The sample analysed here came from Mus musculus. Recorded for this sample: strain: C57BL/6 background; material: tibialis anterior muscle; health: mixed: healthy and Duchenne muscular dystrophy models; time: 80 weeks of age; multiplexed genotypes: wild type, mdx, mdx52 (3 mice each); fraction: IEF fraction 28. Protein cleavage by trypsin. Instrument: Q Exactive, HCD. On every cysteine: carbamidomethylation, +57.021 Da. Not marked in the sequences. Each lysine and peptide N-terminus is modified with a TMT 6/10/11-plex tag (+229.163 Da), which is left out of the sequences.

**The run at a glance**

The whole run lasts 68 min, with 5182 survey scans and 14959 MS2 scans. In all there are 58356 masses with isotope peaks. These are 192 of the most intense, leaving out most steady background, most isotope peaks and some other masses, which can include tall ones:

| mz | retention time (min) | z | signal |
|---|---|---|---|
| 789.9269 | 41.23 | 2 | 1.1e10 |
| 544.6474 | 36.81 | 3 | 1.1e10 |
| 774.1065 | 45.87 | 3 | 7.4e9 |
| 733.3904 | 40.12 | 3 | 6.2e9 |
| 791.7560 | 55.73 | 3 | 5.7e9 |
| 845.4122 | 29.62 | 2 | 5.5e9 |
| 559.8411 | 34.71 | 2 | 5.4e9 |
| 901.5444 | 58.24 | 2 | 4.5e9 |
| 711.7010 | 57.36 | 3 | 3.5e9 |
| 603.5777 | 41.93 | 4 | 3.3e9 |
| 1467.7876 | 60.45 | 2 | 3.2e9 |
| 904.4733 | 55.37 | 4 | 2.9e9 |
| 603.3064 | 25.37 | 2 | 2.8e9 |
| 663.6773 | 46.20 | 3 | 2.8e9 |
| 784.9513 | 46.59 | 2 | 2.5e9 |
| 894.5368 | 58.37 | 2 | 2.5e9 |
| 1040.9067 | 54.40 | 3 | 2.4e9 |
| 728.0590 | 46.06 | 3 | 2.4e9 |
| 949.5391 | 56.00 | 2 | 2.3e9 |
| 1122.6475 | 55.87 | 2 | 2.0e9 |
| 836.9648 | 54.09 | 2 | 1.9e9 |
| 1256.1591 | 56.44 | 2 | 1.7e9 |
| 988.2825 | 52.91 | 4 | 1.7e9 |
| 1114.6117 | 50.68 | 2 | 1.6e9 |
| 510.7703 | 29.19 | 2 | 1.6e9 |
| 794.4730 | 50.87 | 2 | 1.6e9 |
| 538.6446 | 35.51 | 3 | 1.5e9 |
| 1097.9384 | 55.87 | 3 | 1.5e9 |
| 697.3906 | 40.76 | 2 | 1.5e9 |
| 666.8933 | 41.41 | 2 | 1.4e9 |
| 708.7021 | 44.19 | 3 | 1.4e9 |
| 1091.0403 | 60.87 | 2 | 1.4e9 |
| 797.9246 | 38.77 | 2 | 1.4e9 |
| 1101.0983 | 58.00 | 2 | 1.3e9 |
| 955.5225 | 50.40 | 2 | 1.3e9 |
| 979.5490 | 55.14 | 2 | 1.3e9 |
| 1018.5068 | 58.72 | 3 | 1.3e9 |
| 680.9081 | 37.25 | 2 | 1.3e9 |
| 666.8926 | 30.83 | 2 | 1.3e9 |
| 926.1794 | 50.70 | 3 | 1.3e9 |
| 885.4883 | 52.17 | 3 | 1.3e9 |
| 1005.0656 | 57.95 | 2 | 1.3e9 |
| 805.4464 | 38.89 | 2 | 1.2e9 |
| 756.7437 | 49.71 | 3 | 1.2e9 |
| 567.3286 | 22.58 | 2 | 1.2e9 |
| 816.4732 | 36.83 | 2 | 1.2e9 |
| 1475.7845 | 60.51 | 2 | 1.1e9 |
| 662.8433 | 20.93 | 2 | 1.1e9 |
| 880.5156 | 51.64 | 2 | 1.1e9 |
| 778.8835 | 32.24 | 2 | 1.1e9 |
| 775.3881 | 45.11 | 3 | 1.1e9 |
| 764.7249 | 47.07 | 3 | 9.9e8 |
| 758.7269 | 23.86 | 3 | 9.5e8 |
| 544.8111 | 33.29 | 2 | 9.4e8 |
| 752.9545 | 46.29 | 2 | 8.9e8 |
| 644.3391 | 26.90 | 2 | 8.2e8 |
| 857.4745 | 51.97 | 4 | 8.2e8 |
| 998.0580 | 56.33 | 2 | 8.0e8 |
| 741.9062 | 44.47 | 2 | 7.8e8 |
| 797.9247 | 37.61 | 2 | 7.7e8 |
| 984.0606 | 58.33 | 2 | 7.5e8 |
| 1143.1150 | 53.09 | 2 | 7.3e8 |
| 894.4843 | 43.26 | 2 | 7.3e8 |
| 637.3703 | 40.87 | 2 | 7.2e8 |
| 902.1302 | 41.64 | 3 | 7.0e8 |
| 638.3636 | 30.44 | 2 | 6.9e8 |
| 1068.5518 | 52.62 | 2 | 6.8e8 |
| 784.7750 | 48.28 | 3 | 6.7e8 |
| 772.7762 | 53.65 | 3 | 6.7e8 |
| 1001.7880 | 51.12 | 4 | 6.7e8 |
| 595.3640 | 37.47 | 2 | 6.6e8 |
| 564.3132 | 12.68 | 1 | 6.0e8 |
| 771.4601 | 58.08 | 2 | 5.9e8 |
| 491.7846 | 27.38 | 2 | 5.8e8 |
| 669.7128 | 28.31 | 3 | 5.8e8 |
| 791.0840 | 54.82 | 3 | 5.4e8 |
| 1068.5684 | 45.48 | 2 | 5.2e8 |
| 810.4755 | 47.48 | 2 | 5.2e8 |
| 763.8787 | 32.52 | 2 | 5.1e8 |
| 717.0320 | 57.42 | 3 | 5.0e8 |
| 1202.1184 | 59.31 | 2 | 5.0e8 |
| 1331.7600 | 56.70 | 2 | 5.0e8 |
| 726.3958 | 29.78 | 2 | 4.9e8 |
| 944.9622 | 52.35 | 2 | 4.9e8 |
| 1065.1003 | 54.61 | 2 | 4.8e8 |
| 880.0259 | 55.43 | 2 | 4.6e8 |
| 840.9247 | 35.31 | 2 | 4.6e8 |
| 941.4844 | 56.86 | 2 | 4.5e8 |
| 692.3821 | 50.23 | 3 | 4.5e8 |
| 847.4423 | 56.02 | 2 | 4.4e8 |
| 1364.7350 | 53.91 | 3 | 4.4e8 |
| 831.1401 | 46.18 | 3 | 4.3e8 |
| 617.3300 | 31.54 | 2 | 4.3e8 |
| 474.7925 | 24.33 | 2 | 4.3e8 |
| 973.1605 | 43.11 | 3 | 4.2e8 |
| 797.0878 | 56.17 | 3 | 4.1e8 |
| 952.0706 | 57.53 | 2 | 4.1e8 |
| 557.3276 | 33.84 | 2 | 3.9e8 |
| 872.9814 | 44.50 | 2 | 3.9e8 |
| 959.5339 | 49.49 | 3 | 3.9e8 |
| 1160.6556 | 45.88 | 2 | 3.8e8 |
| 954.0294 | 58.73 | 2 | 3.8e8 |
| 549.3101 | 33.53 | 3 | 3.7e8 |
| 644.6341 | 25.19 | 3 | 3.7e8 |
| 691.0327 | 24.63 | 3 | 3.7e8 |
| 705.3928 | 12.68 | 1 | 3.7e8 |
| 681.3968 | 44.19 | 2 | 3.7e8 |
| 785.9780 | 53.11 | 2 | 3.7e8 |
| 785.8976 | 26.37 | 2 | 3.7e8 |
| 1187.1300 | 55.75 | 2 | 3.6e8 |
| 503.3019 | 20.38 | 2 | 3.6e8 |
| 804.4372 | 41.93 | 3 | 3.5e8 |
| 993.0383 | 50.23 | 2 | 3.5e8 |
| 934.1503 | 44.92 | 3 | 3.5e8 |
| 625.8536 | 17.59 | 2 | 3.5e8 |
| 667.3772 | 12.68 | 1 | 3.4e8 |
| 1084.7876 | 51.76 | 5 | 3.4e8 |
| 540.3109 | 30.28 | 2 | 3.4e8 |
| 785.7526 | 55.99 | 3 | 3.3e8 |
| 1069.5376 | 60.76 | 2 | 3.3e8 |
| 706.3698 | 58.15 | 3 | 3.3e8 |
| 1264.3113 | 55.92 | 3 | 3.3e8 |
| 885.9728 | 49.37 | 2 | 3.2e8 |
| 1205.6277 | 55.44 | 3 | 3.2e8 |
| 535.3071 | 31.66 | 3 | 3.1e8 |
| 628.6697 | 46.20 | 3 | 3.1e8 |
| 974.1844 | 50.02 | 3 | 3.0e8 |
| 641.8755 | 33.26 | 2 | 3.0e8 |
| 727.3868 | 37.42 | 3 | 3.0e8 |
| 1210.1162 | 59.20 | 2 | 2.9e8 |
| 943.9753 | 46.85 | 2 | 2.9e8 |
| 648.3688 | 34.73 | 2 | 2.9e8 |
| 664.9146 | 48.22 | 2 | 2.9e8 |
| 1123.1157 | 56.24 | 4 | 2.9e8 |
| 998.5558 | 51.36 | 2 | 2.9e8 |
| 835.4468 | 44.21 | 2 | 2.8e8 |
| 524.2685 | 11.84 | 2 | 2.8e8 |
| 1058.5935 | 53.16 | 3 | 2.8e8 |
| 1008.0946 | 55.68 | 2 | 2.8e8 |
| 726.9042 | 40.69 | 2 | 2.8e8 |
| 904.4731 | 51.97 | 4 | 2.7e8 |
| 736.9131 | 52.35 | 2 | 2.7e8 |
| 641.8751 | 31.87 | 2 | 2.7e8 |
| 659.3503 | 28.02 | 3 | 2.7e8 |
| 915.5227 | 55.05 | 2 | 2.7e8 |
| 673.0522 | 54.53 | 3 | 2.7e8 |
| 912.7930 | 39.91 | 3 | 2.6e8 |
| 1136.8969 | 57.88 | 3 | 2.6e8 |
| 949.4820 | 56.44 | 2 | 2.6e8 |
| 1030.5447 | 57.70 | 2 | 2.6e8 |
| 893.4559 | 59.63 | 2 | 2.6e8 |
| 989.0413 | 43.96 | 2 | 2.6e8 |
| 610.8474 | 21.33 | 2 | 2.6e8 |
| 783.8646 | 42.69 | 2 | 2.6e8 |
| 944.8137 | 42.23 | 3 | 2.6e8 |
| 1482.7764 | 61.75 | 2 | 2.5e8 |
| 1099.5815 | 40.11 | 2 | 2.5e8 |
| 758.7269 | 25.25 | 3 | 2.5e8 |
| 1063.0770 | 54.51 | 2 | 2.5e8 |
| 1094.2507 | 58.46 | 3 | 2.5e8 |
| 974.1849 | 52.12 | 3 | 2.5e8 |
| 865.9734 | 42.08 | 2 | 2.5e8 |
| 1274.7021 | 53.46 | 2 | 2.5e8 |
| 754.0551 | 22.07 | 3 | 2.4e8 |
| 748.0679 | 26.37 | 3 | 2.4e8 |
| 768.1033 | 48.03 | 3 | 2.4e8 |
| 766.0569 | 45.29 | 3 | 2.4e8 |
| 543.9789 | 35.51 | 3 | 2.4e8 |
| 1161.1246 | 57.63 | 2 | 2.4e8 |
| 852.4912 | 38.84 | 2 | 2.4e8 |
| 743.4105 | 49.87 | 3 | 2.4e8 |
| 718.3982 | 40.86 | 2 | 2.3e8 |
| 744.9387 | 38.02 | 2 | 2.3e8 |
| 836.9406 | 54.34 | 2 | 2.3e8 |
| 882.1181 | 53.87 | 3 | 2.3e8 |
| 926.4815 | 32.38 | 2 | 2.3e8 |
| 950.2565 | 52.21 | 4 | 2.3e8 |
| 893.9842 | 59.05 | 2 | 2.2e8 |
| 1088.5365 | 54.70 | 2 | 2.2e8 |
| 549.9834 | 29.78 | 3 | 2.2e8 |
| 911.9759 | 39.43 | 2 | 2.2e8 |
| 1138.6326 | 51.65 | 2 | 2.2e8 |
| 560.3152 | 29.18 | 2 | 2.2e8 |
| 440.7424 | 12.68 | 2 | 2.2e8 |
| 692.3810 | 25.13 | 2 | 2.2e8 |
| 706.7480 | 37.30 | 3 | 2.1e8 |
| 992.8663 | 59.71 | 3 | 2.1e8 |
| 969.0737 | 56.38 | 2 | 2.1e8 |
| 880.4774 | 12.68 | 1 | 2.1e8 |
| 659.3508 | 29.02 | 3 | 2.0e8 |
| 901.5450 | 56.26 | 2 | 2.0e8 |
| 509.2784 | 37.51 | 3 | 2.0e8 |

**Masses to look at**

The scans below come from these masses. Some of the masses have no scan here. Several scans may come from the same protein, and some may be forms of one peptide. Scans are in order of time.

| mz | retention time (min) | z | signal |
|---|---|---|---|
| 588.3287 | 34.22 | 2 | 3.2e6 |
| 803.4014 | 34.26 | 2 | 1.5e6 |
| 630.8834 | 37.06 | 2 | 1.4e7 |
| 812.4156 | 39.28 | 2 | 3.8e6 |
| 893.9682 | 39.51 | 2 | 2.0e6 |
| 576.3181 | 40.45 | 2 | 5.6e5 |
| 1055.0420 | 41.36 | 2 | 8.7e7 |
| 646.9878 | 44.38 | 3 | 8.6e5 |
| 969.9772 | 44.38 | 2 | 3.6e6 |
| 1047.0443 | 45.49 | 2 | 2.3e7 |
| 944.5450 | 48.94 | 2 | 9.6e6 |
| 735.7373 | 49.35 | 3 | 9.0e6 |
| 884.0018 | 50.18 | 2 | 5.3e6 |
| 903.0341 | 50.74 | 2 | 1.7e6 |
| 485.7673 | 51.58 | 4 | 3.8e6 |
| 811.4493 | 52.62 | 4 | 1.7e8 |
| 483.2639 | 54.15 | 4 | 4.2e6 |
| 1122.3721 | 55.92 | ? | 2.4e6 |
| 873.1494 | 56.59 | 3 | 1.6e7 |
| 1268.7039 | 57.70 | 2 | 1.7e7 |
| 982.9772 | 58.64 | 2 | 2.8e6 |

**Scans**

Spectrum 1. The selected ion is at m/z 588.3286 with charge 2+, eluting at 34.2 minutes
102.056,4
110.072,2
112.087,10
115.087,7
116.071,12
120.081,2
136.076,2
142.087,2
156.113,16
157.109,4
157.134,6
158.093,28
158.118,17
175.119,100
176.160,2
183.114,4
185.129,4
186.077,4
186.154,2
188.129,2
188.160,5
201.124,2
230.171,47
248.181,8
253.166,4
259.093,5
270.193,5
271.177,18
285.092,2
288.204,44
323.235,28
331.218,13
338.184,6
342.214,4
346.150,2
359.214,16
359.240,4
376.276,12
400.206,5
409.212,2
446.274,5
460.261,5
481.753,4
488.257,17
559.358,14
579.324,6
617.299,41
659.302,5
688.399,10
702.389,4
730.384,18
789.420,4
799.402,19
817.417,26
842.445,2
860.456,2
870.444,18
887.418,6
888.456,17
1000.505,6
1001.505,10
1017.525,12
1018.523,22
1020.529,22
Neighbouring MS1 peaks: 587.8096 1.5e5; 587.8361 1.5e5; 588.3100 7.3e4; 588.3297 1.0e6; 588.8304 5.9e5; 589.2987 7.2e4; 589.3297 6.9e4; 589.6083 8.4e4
Proposed sequence: EEELSALR (about even) / EEELSAIR (about even)
Protein: Huntingtin-interacting protein 1 (Hip1, Q8VD75) (or a close relative)
Fragment assignments for the first candidate:
175.119 → y1
288.204 → y2
359.240 → y3
446.274 → y4
559.358 → y5
688.399 → y6
359.214 → b1
488.257 → b2
617.299 → b3
730.384 → b4
817.417 → b5
888.456 → b6
157.109 → y1-H2O
158.093 → y1-NH3
270.193 → y2-H2O
271.177 → y2-NH3
342.214 → y3-NH3
799.402 → b5-H2O
870.444 → b6-H2O
331.218 → a1
460.261 → a2
702.389 → a4
789.420 → a5
860.456 → a6
579.324 → p-H2O++
157.134 → internal AL-CO
183.114 → internal LS-H2O
185.129 → internal AL
201.124 → internal LS
259.093 → internal EE
102.056 → Imm-E
112.087 → Imm-R-NH3
230.171 → cleaved tag

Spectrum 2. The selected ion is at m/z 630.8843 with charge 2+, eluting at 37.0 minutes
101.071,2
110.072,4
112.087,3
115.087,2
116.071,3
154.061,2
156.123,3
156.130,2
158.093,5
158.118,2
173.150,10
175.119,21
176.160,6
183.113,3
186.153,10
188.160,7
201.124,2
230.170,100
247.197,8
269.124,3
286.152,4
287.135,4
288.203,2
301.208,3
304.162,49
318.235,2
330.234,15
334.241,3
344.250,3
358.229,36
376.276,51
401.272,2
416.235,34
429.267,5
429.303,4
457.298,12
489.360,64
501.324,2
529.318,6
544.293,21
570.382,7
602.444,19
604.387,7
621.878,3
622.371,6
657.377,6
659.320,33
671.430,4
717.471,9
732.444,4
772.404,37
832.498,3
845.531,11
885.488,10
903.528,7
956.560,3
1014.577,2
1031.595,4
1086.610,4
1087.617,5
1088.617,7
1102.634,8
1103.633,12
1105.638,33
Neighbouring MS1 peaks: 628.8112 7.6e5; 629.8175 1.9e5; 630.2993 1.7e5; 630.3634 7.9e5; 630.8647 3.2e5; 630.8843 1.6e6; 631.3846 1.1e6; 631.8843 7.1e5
Proposed sequence: QADDLLK (almost certain)
Protein: Dystrophin (Dmd, P11531)
Fragment assignments:
376.276 → y1
489.360 → y2
602.444 → y3
717.471 → y4
832.498 → y5
903.528 → y6
358.229 → b1
429.267 → b2
544.293 → b3
659.320 → b4
772.404 → b5
885.488 → b6
330.234 → a1
401.272 → a2
621.878 → p-H2O++
622.371 → p-NH3++
101.071 → Imm-Q
230.170 → cleaved tag

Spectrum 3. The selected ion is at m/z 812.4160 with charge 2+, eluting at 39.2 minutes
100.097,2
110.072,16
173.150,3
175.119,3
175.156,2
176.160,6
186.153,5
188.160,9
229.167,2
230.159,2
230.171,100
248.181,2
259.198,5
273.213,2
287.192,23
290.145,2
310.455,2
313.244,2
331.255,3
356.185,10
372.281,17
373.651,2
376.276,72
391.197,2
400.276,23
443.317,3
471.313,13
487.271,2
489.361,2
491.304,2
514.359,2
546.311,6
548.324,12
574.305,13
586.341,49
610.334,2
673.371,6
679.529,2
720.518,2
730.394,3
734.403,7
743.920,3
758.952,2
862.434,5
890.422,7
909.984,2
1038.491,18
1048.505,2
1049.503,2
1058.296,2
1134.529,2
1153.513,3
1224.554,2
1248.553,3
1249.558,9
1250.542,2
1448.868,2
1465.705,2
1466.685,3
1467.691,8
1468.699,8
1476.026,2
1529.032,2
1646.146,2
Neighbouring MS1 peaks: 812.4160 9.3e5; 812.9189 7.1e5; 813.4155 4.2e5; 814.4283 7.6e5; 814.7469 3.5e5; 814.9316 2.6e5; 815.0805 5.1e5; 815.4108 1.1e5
Proposed sequence: GLADSGCWGDK (almost certain)
Protein: Alpha-protein kinase 3 (Alpk3, Q924C5)
Fragment assignments:
376.276 → y1
491.304 → y2
548.324 → y3
734.403 → y4
1038.491 → y7
1153.513 → y8
1224.554 → y9
287.192 → b1
400.276 → b2
471.313 → b3
586.341 → b4
673.371 → b5
730.394 → b6
890.422 → b7
1248.553 → b10
259.198 → a1
372.281 → a2
443.317 → a3
862.434 → a7
230.171 → cleaved tag

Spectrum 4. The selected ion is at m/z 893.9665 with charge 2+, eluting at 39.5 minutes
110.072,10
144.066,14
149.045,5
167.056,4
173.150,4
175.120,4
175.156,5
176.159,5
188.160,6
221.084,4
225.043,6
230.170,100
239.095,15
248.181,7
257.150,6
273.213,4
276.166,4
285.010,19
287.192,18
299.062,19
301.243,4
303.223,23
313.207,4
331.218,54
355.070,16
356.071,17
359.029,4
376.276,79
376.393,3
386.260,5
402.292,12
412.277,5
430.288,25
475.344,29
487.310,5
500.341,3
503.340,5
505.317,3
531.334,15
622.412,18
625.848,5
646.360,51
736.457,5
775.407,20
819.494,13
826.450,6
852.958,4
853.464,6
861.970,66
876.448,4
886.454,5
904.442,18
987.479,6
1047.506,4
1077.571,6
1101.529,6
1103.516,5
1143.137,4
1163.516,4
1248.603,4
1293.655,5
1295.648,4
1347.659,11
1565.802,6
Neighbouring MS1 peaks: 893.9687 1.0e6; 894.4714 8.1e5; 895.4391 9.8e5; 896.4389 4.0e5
Proposed sequence: TVTDEEM(ox)NFVK (almost certain)
Protein: Ubiquitin carboxyl-terminal hydrolase 28 (Usp28, Q5I043)
Fragment assignments:
376.276 → y1
475.344 → y2
622.412 → y3
736.457 → y4
331.218 → b1
430.288 → b2
531.334 → b3
646.360 → b4
775.407 → b5
904.442 → b6
819.494 → y5-CH4SO
1077.571 → y7-CH4SO
1293.655 → y9-CH4SO
412.277 → b2-H2O
987.479 → b7-CH4SO
1101.529 → b8-CH4SO
1248.603 → b9-CH4SO
1347.659 → b10-CH4SO
303.223 → a1
402.292 → a2
503.340 → a3
876.448 → a6
861.970 → p-CH4SO++
230.170 → cleaved tag

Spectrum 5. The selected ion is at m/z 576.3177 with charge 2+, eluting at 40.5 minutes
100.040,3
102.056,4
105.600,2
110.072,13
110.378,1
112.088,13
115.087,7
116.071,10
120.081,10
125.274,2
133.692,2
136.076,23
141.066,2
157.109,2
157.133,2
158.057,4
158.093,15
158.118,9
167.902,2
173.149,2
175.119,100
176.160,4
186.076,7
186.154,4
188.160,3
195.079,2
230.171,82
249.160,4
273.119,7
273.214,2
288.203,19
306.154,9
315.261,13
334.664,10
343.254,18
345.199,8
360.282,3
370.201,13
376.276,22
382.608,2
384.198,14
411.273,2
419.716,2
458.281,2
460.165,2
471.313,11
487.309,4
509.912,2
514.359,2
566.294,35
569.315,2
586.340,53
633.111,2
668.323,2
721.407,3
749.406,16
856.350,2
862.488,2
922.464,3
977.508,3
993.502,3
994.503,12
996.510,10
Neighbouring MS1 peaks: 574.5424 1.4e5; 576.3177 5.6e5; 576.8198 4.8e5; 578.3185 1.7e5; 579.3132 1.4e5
Proposed sequence: LQDYIDR (highly likely)
Protein: Rab11 family-interacting protein 3 (Rab11fip3, Q8CHD8)
Fragment assignments:
175.119 → y1
566.294 → y4
343.254 → b1
471.313 → b2
586.340 → b3
749.406 → b4
862.488 → b5
977.508 → b6
157.109 → y1-H2O
158.093 → y1-NH3
273.119 → y2-NH3
569.315 → b3-NH3
315.261 → a1
721.407 → a4
112.088 → Imm-R-NH3
136.076 → Imm-Y
230.171 → cleaved tag

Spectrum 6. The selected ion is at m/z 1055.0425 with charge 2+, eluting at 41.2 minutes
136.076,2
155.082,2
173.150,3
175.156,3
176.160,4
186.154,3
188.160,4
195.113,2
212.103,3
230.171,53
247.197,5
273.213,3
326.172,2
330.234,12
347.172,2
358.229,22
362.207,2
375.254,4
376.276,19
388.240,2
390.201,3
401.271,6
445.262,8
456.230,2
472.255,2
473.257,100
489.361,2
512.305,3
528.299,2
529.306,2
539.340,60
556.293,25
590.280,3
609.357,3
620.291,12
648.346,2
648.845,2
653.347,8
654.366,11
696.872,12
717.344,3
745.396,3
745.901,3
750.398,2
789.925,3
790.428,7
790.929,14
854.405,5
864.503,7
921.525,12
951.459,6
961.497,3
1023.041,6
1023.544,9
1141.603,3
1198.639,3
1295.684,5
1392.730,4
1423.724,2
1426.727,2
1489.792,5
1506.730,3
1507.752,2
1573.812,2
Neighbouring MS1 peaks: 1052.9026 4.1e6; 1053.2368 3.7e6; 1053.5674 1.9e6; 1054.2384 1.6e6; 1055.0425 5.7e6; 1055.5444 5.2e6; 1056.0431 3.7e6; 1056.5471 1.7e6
Proposed sequence: QDM(ox)PPPGGYGPIDYK (almost certain)
Protein: NADH dehydrogenase [ubiquinone] 1 alpha subcomplex subunit 13 (Ndufa13, Q9ERS2)
Fragment assignments:
376.276 → y1
539.340 → y2
654.366 → y3
864.503 → y5
921.525 → y6
1141.603 → y8
1198.639 → y9
1295.684 → y10
648.346 → y10++
1392.730 → y11
696.872 → y11++
1489.792 → y12
745.396 → y12++
358.229 → b1
473.257 → b2
620.291 → b3
717.344 → b4
456.230 → b2-NH3
556.293 → b3-CH4SO
653.347 → b4-CH4SO
750.398 → b5-CH4SO
961.497 → b8-CH4SO
330.234 → a1
445.262 → a2
1023.041 → p-CH4SO++
155.082 → internal PG
195.113 → internal PP
212.103 → internal PGG
326.172 → internal PID
136.076 → Imm-Y
230.171 → cleaved tag
648.845 → y10++ M+1
745.901 → y12++ M+1
1023.544 → p-CH4SO++ M+1

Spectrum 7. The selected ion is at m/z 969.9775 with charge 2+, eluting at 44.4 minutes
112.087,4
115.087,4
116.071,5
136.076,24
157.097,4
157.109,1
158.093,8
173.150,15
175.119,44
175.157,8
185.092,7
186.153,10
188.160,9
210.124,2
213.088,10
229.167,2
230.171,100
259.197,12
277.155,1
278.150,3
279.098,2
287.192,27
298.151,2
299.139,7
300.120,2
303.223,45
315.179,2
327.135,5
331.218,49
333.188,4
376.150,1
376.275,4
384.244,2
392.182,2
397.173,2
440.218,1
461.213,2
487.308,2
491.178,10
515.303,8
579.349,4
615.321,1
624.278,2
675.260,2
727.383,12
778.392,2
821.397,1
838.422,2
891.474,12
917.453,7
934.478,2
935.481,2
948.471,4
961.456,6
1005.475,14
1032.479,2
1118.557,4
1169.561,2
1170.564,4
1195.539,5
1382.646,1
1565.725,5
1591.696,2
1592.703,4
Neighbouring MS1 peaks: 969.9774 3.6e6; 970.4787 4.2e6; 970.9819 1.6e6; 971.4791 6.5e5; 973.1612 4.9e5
Proposed sequence: TPSPDYDLYYYRR isolated at M+1 (highly likely)
Protein: Titin (Ttn, A2ASS6)
Fragment assignments:
175.119 → y1
331.218 → b1
515.303 → b3
727.383 → b5
1005.475 → b7
1118.557 → b8
157.109 → y1-H2O
158.093 → y1-NH3
303.223 → a1
487.308 → a3
300.120 → internal SPD
376.150 → internal PDY
392.182 → internal YDL
397.173 → internal PSPD
440.218 → internal LYY
491.178 → internal PDYD
675.260 → internal PSPDYD
112.087 → Imm-R-NH3
136.076 → Imm-Y
230.171 → cleaved tag

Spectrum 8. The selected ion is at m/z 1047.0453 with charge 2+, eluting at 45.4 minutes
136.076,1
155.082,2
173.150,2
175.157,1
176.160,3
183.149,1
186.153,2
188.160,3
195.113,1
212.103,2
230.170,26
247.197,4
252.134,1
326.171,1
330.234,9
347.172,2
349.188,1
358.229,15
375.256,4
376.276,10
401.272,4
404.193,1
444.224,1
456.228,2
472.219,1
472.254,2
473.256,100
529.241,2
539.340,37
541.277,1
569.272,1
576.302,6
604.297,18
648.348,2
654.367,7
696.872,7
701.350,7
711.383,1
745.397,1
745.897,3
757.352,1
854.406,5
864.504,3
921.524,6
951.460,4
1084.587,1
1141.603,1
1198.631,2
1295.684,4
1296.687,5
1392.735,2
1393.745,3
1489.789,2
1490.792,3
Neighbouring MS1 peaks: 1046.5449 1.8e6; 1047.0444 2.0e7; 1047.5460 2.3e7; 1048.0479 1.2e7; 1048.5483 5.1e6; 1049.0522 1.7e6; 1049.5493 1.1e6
Relative to scan 6, this peptide measures about 15.99 Da lighter. Recurring here: scan 6's y8, y9, y10, y10++, y11, y11++, y12 and y12++. Shifted by that mass: scan 6's b3 to 604.297, b4 to 701.350.
Proposed sequence: QDMPPPGGYGPIDYK (almost certain)
Protein: NADH dehydrogenase [ubiquinone] 1 alpha subcomplex subunit 13 (Ndufa13, Q9ERS2)
Fragment assignments:
376.276 → y1
539.340 → y2
654.367 → y3
864.504 → y5
921.524 → y6
1084.587 → y7
1141.603 → y8
1198.631 → y9
1295.684 → y10
648.348 → y10++
1392.735 → y11
696.872 → y11++
1489.789 → y12
745.397 → y12++
358.229 → b1
473.256 → b2
604.297 → b3
701.350 → b4
456.228 → b2-NH3
330.234 → a1
576.302 → a3
155.082 → internal PG
195.113 → internal PP
212.103 → internal PGG
252.134 → internal PPG
326.171 → internal PID
349.188 → internal PPPG
472.219 → internal PPGGY
529.241 → internal PPGGYG
569.272 → internal PPPGGY
136.076 → Imm-Y
230.170 → cleaved tag
1296.687 → y10 M+1
1393.745 → y11 M+1
1490.792 → y12 M+1

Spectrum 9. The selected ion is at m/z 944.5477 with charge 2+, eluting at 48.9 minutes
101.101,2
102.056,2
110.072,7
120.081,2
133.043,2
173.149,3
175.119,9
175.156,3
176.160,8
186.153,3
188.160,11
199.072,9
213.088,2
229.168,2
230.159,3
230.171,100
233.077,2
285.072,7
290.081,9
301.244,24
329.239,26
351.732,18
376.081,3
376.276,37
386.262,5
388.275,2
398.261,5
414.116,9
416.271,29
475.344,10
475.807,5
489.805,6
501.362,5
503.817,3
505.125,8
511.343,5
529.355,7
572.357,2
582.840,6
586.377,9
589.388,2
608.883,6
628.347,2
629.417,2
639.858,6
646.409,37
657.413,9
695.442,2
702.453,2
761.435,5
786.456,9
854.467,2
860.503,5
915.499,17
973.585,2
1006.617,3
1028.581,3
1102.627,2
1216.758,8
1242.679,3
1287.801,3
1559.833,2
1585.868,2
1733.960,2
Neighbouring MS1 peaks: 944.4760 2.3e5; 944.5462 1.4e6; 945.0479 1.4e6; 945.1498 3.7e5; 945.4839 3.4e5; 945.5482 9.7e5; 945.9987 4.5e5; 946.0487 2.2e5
Proposed sequence: VSIGAEEIVDGNVK (almost certain)
Protein: Alpha-actinin-2 (Actn2, Q9JI91) (or a close relative)
Fragment assignments:
376.276 → y1
475.344 → y2
589.388 → y3
646.409 → y4
761.435 → y5
860.503 → y6
973.585 → y7
1102.627 → y8
329.239 → b1
416.271 → b2
529.355 → b3
586.377 → b4
657.413 → b5
786.456 → b6
915.499 → b7
1028.581 → b8
1242.679 → b10
572.357 → y3-NH3
398.261 → b2-H2O
511.343 → b3-H2O
301.244 → a1
388.275 → a2
501.362 → a3
629.417 → a5
102.056 → Imm-E
230.171 → cleaved tag

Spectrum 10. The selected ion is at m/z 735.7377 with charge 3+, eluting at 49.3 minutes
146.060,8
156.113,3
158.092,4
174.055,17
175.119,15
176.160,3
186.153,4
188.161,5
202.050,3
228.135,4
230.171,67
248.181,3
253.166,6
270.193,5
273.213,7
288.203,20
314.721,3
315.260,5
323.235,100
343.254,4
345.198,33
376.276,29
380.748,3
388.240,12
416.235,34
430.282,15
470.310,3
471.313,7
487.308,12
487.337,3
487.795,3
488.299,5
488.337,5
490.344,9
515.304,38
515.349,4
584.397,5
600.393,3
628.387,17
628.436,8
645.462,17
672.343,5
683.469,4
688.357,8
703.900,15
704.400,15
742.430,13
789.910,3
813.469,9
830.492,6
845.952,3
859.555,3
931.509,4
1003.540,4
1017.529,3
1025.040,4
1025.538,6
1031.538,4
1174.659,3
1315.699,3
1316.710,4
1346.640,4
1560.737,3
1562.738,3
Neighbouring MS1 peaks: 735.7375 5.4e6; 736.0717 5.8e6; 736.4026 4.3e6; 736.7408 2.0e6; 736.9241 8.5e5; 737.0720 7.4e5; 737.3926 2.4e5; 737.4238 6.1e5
Proposed sequence: unknown

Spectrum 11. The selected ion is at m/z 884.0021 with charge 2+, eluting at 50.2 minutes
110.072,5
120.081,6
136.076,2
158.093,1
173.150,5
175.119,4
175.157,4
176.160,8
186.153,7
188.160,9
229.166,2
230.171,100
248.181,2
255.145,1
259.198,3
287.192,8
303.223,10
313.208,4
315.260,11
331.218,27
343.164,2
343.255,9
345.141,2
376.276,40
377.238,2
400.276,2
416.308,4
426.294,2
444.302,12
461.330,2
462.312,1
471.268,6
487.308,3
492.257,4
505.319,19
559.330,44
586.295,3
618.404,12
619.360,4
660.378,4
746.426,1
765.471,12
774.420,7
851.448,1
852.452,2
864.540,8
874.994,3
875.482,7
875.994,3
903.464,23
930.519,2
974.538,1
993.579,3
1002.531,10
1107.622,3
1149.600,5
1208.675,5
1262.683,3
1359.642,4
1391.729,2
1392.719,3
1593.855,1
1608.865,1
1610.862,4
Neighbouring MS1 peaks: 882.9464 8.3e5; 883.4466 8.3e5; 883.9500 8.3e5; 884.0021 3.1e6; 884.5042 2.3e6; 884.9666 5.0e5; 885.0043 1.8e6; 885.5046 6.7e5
Proposed sequence: TLDTNEVFLEK (almost certain)
Protein: Myomegalin (Pde4dip, Q80YT7)
Fragment assignments:
376.276 → y1
505.319 → y2
618.404 → y3
765.471 → y4
864.540 → y5
993.579 → y6
1107.622 → y7
1208.675 → y8
331.218 → b1
444.302 → b2
559.330 → b3
660.378 → b4
774.420 → b5
903.464 → b6
1002.531 → b7
1149.600 → b8
1262.683 → b9
1391.729 → b10
487.308 → y2-H2O
426.294 → b2-H2O
303.223 → a1
416.308 → a2
746.426 → a5
974.538 → a7
874.994 → p-H2O++
875.482 → p-NH3++
343.164 → internal NEV
345.141 → internal TNE
120.081 → Imm-F
230.171 → cleaved tag

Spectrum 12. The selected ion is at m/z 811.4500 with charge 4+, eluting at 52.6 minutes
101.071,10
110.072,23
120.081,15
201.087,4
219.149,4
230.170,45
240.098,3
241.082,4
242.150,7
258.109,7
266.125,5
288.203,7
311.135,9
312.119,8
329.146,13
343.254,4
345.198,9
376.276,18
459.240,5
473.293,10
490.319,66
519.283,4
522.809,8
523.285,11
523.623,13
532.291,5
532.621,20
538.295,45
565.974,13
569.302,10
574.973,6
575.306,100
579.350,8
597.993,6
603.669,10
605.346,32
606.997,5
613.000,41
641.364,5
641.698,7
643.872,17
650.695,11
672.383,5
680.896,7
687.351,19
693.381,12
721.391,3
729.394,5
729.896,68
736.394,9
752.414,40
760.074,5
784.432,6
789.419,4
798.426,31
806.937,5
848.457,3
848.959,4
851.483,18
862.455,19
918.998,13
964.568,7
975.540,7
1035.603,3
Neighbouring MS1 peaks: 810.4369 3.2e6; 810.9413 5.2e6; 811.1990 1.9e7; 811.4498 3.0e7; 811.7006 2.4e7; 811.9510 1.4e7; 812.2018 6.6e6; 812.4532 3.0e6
Proposed sequence: N(deam)NIDKLEGDHQLIQEALVFDNK isolated at M+1 (highly likely)
Protein: Alpha-actinin-2 (Actn2, Q9JI91)
Fragment assignments:
376.276 → y1
490.319 → y2
605.346 → y3
752.414 → y4
851.483 → y5
964.568 → y6
1035.603 → y7
345.198 → b1
459.240 → b2
687.351 → b4
522.809 → b5++
579.350 → b6++
643.872 → b7++
672.383 → b8++
729.896 → b9++
798.426 → b10++
532.621 → b10+++
862.455 → b11++
575.306 → b11+++
918.998 → b12++
613.000 → b12+++
975.540 → b13++
650.695 → b13+++
693.381 → b14+++
736.394 → b15+++
760.074 → b16+++
473.293 → y2-NH3
789.419 → b10-H2O++
806.937 → p-NH3++++
201.087 → internal EA
240.098 → internal QE-H2O
242.150 → internal QL
258.109 → internal QE
266.125 → internal HQ
311.135 → internal QEA-H2O
329.146 → internal QEA
101.071 → Imm-Q
110.072 → Imm-H
120.081 → Imm-F
230.170 → cleaved tag

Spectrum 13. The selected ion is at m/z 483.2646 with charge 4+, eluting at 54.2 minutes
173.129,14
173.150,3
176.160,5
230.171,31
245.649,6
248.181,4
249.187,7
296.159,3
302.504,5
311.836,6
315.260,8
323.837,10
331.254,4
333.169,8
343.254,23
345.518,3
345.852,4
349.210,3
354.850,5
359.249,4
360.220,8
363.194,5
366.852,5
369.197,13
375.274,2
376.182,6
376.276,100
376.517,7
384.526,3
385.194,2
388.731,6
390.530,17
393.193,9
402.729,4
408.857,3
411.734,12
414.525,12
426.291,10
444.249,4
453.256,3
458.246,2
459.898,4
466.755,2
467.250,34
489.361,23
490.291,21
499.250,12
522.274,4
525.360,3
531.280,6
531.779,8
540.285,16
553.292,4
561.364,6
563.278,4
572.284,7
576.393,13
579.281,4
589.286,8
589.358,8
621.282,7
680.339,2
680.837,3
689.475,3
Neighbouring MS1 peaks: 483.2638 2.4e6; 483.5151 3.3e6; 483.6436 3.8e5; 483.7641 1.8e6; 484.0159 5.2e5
Proposed sequence: IM(ox)VALGEEDLSIK + a calcium ion in place of two protons (+37.947 Da) (site open) (highly likely)
Protein: [Pyruvate dehydrogenase (acetyl-transferring)] kinase isozyme 2, mitochondrial (Pdk2, Q9JK42)
Fragment assignments:
376.276 → y1
489.361 → y2
576.393 → y3
689.475 → y4
579.281 → y8++
343.254 → b1
490.291 → b2
589.358 → b3
359.249 → y1-NH3
426.291 → b2-CH4SO
525.360 → b3-CH4SO
315.260 → a1
561.364 → a3
230.171 → cleaved tag

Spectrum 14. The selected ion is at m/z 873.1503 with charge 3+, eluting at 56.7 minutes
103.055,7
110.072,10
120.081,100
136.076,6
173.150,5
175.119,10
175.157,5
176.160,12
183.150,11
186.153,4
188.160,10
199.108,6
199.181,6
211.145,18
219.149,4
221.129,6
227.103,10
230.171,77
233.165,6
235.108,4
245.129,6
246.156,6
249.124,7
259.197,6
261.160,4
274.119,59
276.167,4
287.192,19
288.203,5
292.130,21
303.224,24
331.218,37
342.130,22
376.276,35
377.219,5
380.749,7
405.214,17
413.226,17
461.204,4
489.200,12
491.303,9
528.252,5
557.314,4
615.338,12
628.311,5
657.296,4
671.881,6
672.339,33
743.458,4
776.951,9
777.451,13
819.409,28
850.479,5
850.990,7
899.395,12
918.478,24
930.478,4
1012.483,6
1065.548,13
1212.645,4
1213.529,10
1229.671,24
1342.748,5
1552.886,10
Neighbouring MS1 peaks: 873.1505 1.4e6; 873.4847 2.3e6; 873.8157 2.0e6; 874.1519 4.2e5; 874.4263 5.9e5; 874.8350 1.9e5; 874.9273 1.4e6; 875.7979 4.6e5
Proposed sequence: TPEDFVFPLLPNEELRDK (almost certain)
Protein: E3 ubiquitin-protein ligase ARIH2 (Arih2, Q9Z1K6)
Fragment assignments:
376.276 → y1
491.303 → y2
246.156 → y2++
380.749 → y4++
1229.671 → y8
615.338 → y8++
1342.748 → y9
671.881 → y9++
1552.886 → y11
776.951 → y11++
850.479 → y12++
331.218 → b1
557.314 → b3
672.339 → b4
819.409 → b5
918.478 → b6
1065.548 → b7
743.458 → y4-NH3
1212.645 → y8-NH3
303.224 → a1
183.150 → internal PL-CO
199.108 → internal PE-CO
211.145 → internal PL
227.103 → internal PE
245.129 → internal FP
342.130 → internal PED
489.200 → internal PEDF
120.081 → Imm-F
230.171 → cleaved tag
777.451 → y11++ M+1

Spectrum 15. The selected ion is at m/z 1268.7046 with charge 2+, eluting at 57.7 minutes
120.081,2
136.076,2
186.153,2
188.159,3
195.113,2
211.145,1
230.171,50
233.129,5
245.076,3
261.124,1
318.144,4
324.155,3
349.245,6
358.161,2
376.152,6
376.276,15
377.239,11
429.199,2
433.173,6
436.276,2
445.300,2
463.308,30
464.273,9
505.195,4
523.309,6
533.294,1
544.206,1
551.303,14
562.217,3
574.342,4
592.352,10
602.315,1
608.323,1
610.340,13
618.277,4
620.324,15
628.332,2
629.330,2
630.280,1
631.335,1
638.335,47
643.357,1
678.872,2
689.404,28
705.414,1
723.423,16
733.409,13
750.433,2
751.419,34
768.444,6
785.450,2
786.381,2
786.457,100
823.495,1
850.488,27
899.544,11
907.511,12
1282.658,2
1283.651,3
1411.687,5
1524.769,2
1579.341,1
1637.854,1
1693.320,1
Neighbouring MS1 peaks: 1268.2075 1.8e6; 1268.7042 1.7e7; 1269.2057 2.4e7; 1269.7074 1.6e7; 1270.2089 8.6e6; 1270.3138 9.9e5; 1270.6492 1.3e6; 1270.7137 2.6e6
Proposed sequence: FSSSIVGPYDEIILPPESK (almost certain)
Protein: Oxaloacetate tautomerase Fahd2a, mitochondrial (Fahd2a, Q3TC72)
Fragment assignments:
376.276 → y1
463.308 → y2
592.352 → y3
689.404 → y4
786.457 → y5
899.544 → y6
377.239 → b1
464.273 → b2
551.303 → b3
638.335 → b4
751.419 → b5
850.488 → b6
907.511 → b7
1282.658 → b10
1411.687 → b11
1524.769 → b12
1637.854 → b13
445.300 → y2-H2O
574.342 → y3-H2O
768.444 → y5-H2O
533.294 → b3-H2O
620.324 → b4-H2O
733.409 → b5-H2O
349.245 → a1
436.276 → a2
523.309 → a3
610.340 → a4
723.423 → a5
195.113 → internal PP
211.145 → internal LP
233.129 → internal PY-CO
245.076 → internal DE
261.124 → internal PY
318.144 → internal GPY
324.155 → internal PPE
358.161 → internal DEI
376.152 → internal PYD
433.173 → internal GPYD
505.195 → internal PYDE
618.277 → internal PYDEI
120.081 → Imm-F
136.076 → Imm-Y
230.171 → cleaved tag

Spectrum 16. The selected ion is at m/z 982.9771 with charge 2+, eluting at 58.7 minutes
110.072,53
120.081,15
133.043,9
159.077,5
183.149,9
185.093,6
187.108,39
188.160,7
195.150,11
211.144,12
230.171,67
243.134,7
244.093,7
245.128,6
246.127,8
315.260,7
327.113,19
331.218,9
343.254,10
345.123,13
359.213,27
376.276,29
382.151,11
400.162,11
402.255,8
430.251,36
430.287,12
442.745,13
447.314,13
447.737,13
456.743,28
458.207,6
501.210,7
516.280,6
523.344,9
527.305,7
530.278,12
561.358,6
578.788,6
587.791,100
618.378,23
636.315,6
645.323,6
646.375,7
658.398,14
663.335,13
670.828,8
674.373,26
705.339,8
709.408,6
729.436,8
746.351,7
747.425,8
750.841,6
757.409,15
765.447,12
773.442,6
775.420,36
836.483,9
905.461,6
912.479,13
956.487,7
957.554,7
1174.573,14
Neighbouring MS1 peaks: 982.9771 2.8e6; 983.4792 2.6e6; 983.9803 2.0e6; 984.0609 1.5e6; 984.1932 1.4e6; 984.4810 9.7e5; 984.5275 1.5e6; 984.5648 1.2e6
Proposed sequence: EAPFTHFDPSCLFPA (almost certain)
Protein: Carbonic anhydrase 3 (Ca3, P16015)
Fragment assignments:
187.108 → y2
359.213 → b1
430.251 → b2
527.305 → b3
674.373 → b4
775.420 → b5
912.479 → b6
530.278 → b7++
1174.573 → b8
587.791 → b8++
636.315 → b9++
757.409 → b5-H2O
578.788 → b8-H2O++
670.828 → b10-H2O++
750.841 → b11-H2O++
331.218 → a1
402.255 → a2
646.375 → a4
747.425 → a5
185.093 → internal PS
245.128 → internal PF
327.113 → internal PSC-H2O
345.123 → internal PSC
400.162 → internal HFD
458.207 → internal PSCL
501.210 → internal THFD
110.072 → Imm-H
120.081 → Imm-F
133.043 → Imm-C(cam)
230.171 → cleaved tag

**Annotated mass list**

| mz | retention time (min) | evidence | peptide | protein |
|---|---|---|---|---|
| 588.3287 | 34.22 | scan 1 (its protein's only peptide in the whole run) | EEELSALR (I or L uncertain) | Hip1 (or a close relative) (rests on one peptide) |
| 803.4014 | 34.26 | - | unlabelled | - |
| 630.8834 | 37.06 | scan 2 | QADDLLK | Dmd |
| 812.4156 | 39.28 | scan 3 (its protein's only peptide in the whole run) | GLADSGCWGDK | Alpk3 (rests on one peptide) |
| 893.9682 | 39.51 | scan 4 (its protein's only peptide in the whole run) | TVTDEEM(ox)NFVK | Usp28 (rests on one peptide) |
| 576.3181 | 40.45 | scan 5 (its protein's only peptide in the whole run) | LQDYIDR | Rab11fip3 (rests on one peptide) |
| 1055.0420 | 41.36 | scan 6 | QDM(ox)PPPGGYGPIDYK | Ndufa13 |
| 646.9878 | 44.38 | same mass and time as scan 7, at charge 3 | TPSPDYDLYYYRR isolated at M+1 | Ttn |
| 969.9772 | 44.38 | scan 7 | TPSPDYDLYYYRR isolated at M+1 | Ttn |
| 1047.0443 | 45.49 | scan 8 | QDMPPPGGYGPIDYK | Ndufa13 |
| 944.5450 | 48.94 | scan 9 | VSIGAEEIVDGNVK | Actn2 (or a close relative) |
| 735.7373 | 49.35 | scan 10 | unlabelled | - |
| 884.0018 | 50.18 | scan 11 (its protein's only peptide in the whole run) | TLDTNEVFLEK | Pde4dip (rests on one peptide) |
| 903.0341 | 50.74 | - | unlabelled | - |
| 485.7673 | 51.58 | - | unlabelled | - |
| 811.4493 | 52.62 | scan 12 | N(deam)NIDKLEGDHQLIQEALVFDNK isolated at M+1 | Actn2 |
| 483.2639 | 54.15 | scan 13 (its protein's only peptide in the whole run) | IM(ox)VALGEEDLSIK with a calcium ion in place of two protons (+37.947 Da); the site is not settled | Pdk2 (rests on one peptide) |
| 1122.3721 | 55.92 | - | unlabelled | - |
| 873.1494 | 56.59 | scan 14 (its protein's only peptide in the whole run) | TPEDFVFPLLPNEELRDK | Arih2 (rests on one peptide) |
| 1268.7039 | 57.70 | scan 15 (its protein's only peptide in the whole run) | FSSSIVGPYDEIILPPESK | Fahd2a (rests on one peptide) |
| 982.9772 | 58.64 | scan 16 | EAPFTHFDPSCLFPA | Ca3 |

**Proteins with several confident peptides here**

- Scans 9 and 12: 2 peptides of Alpha-actinin-2 (Actn2, Q9JI91). These scans cover residues 115-128 and 690-711 of its 894 residues. 1 of the peptides could also come from a close relative.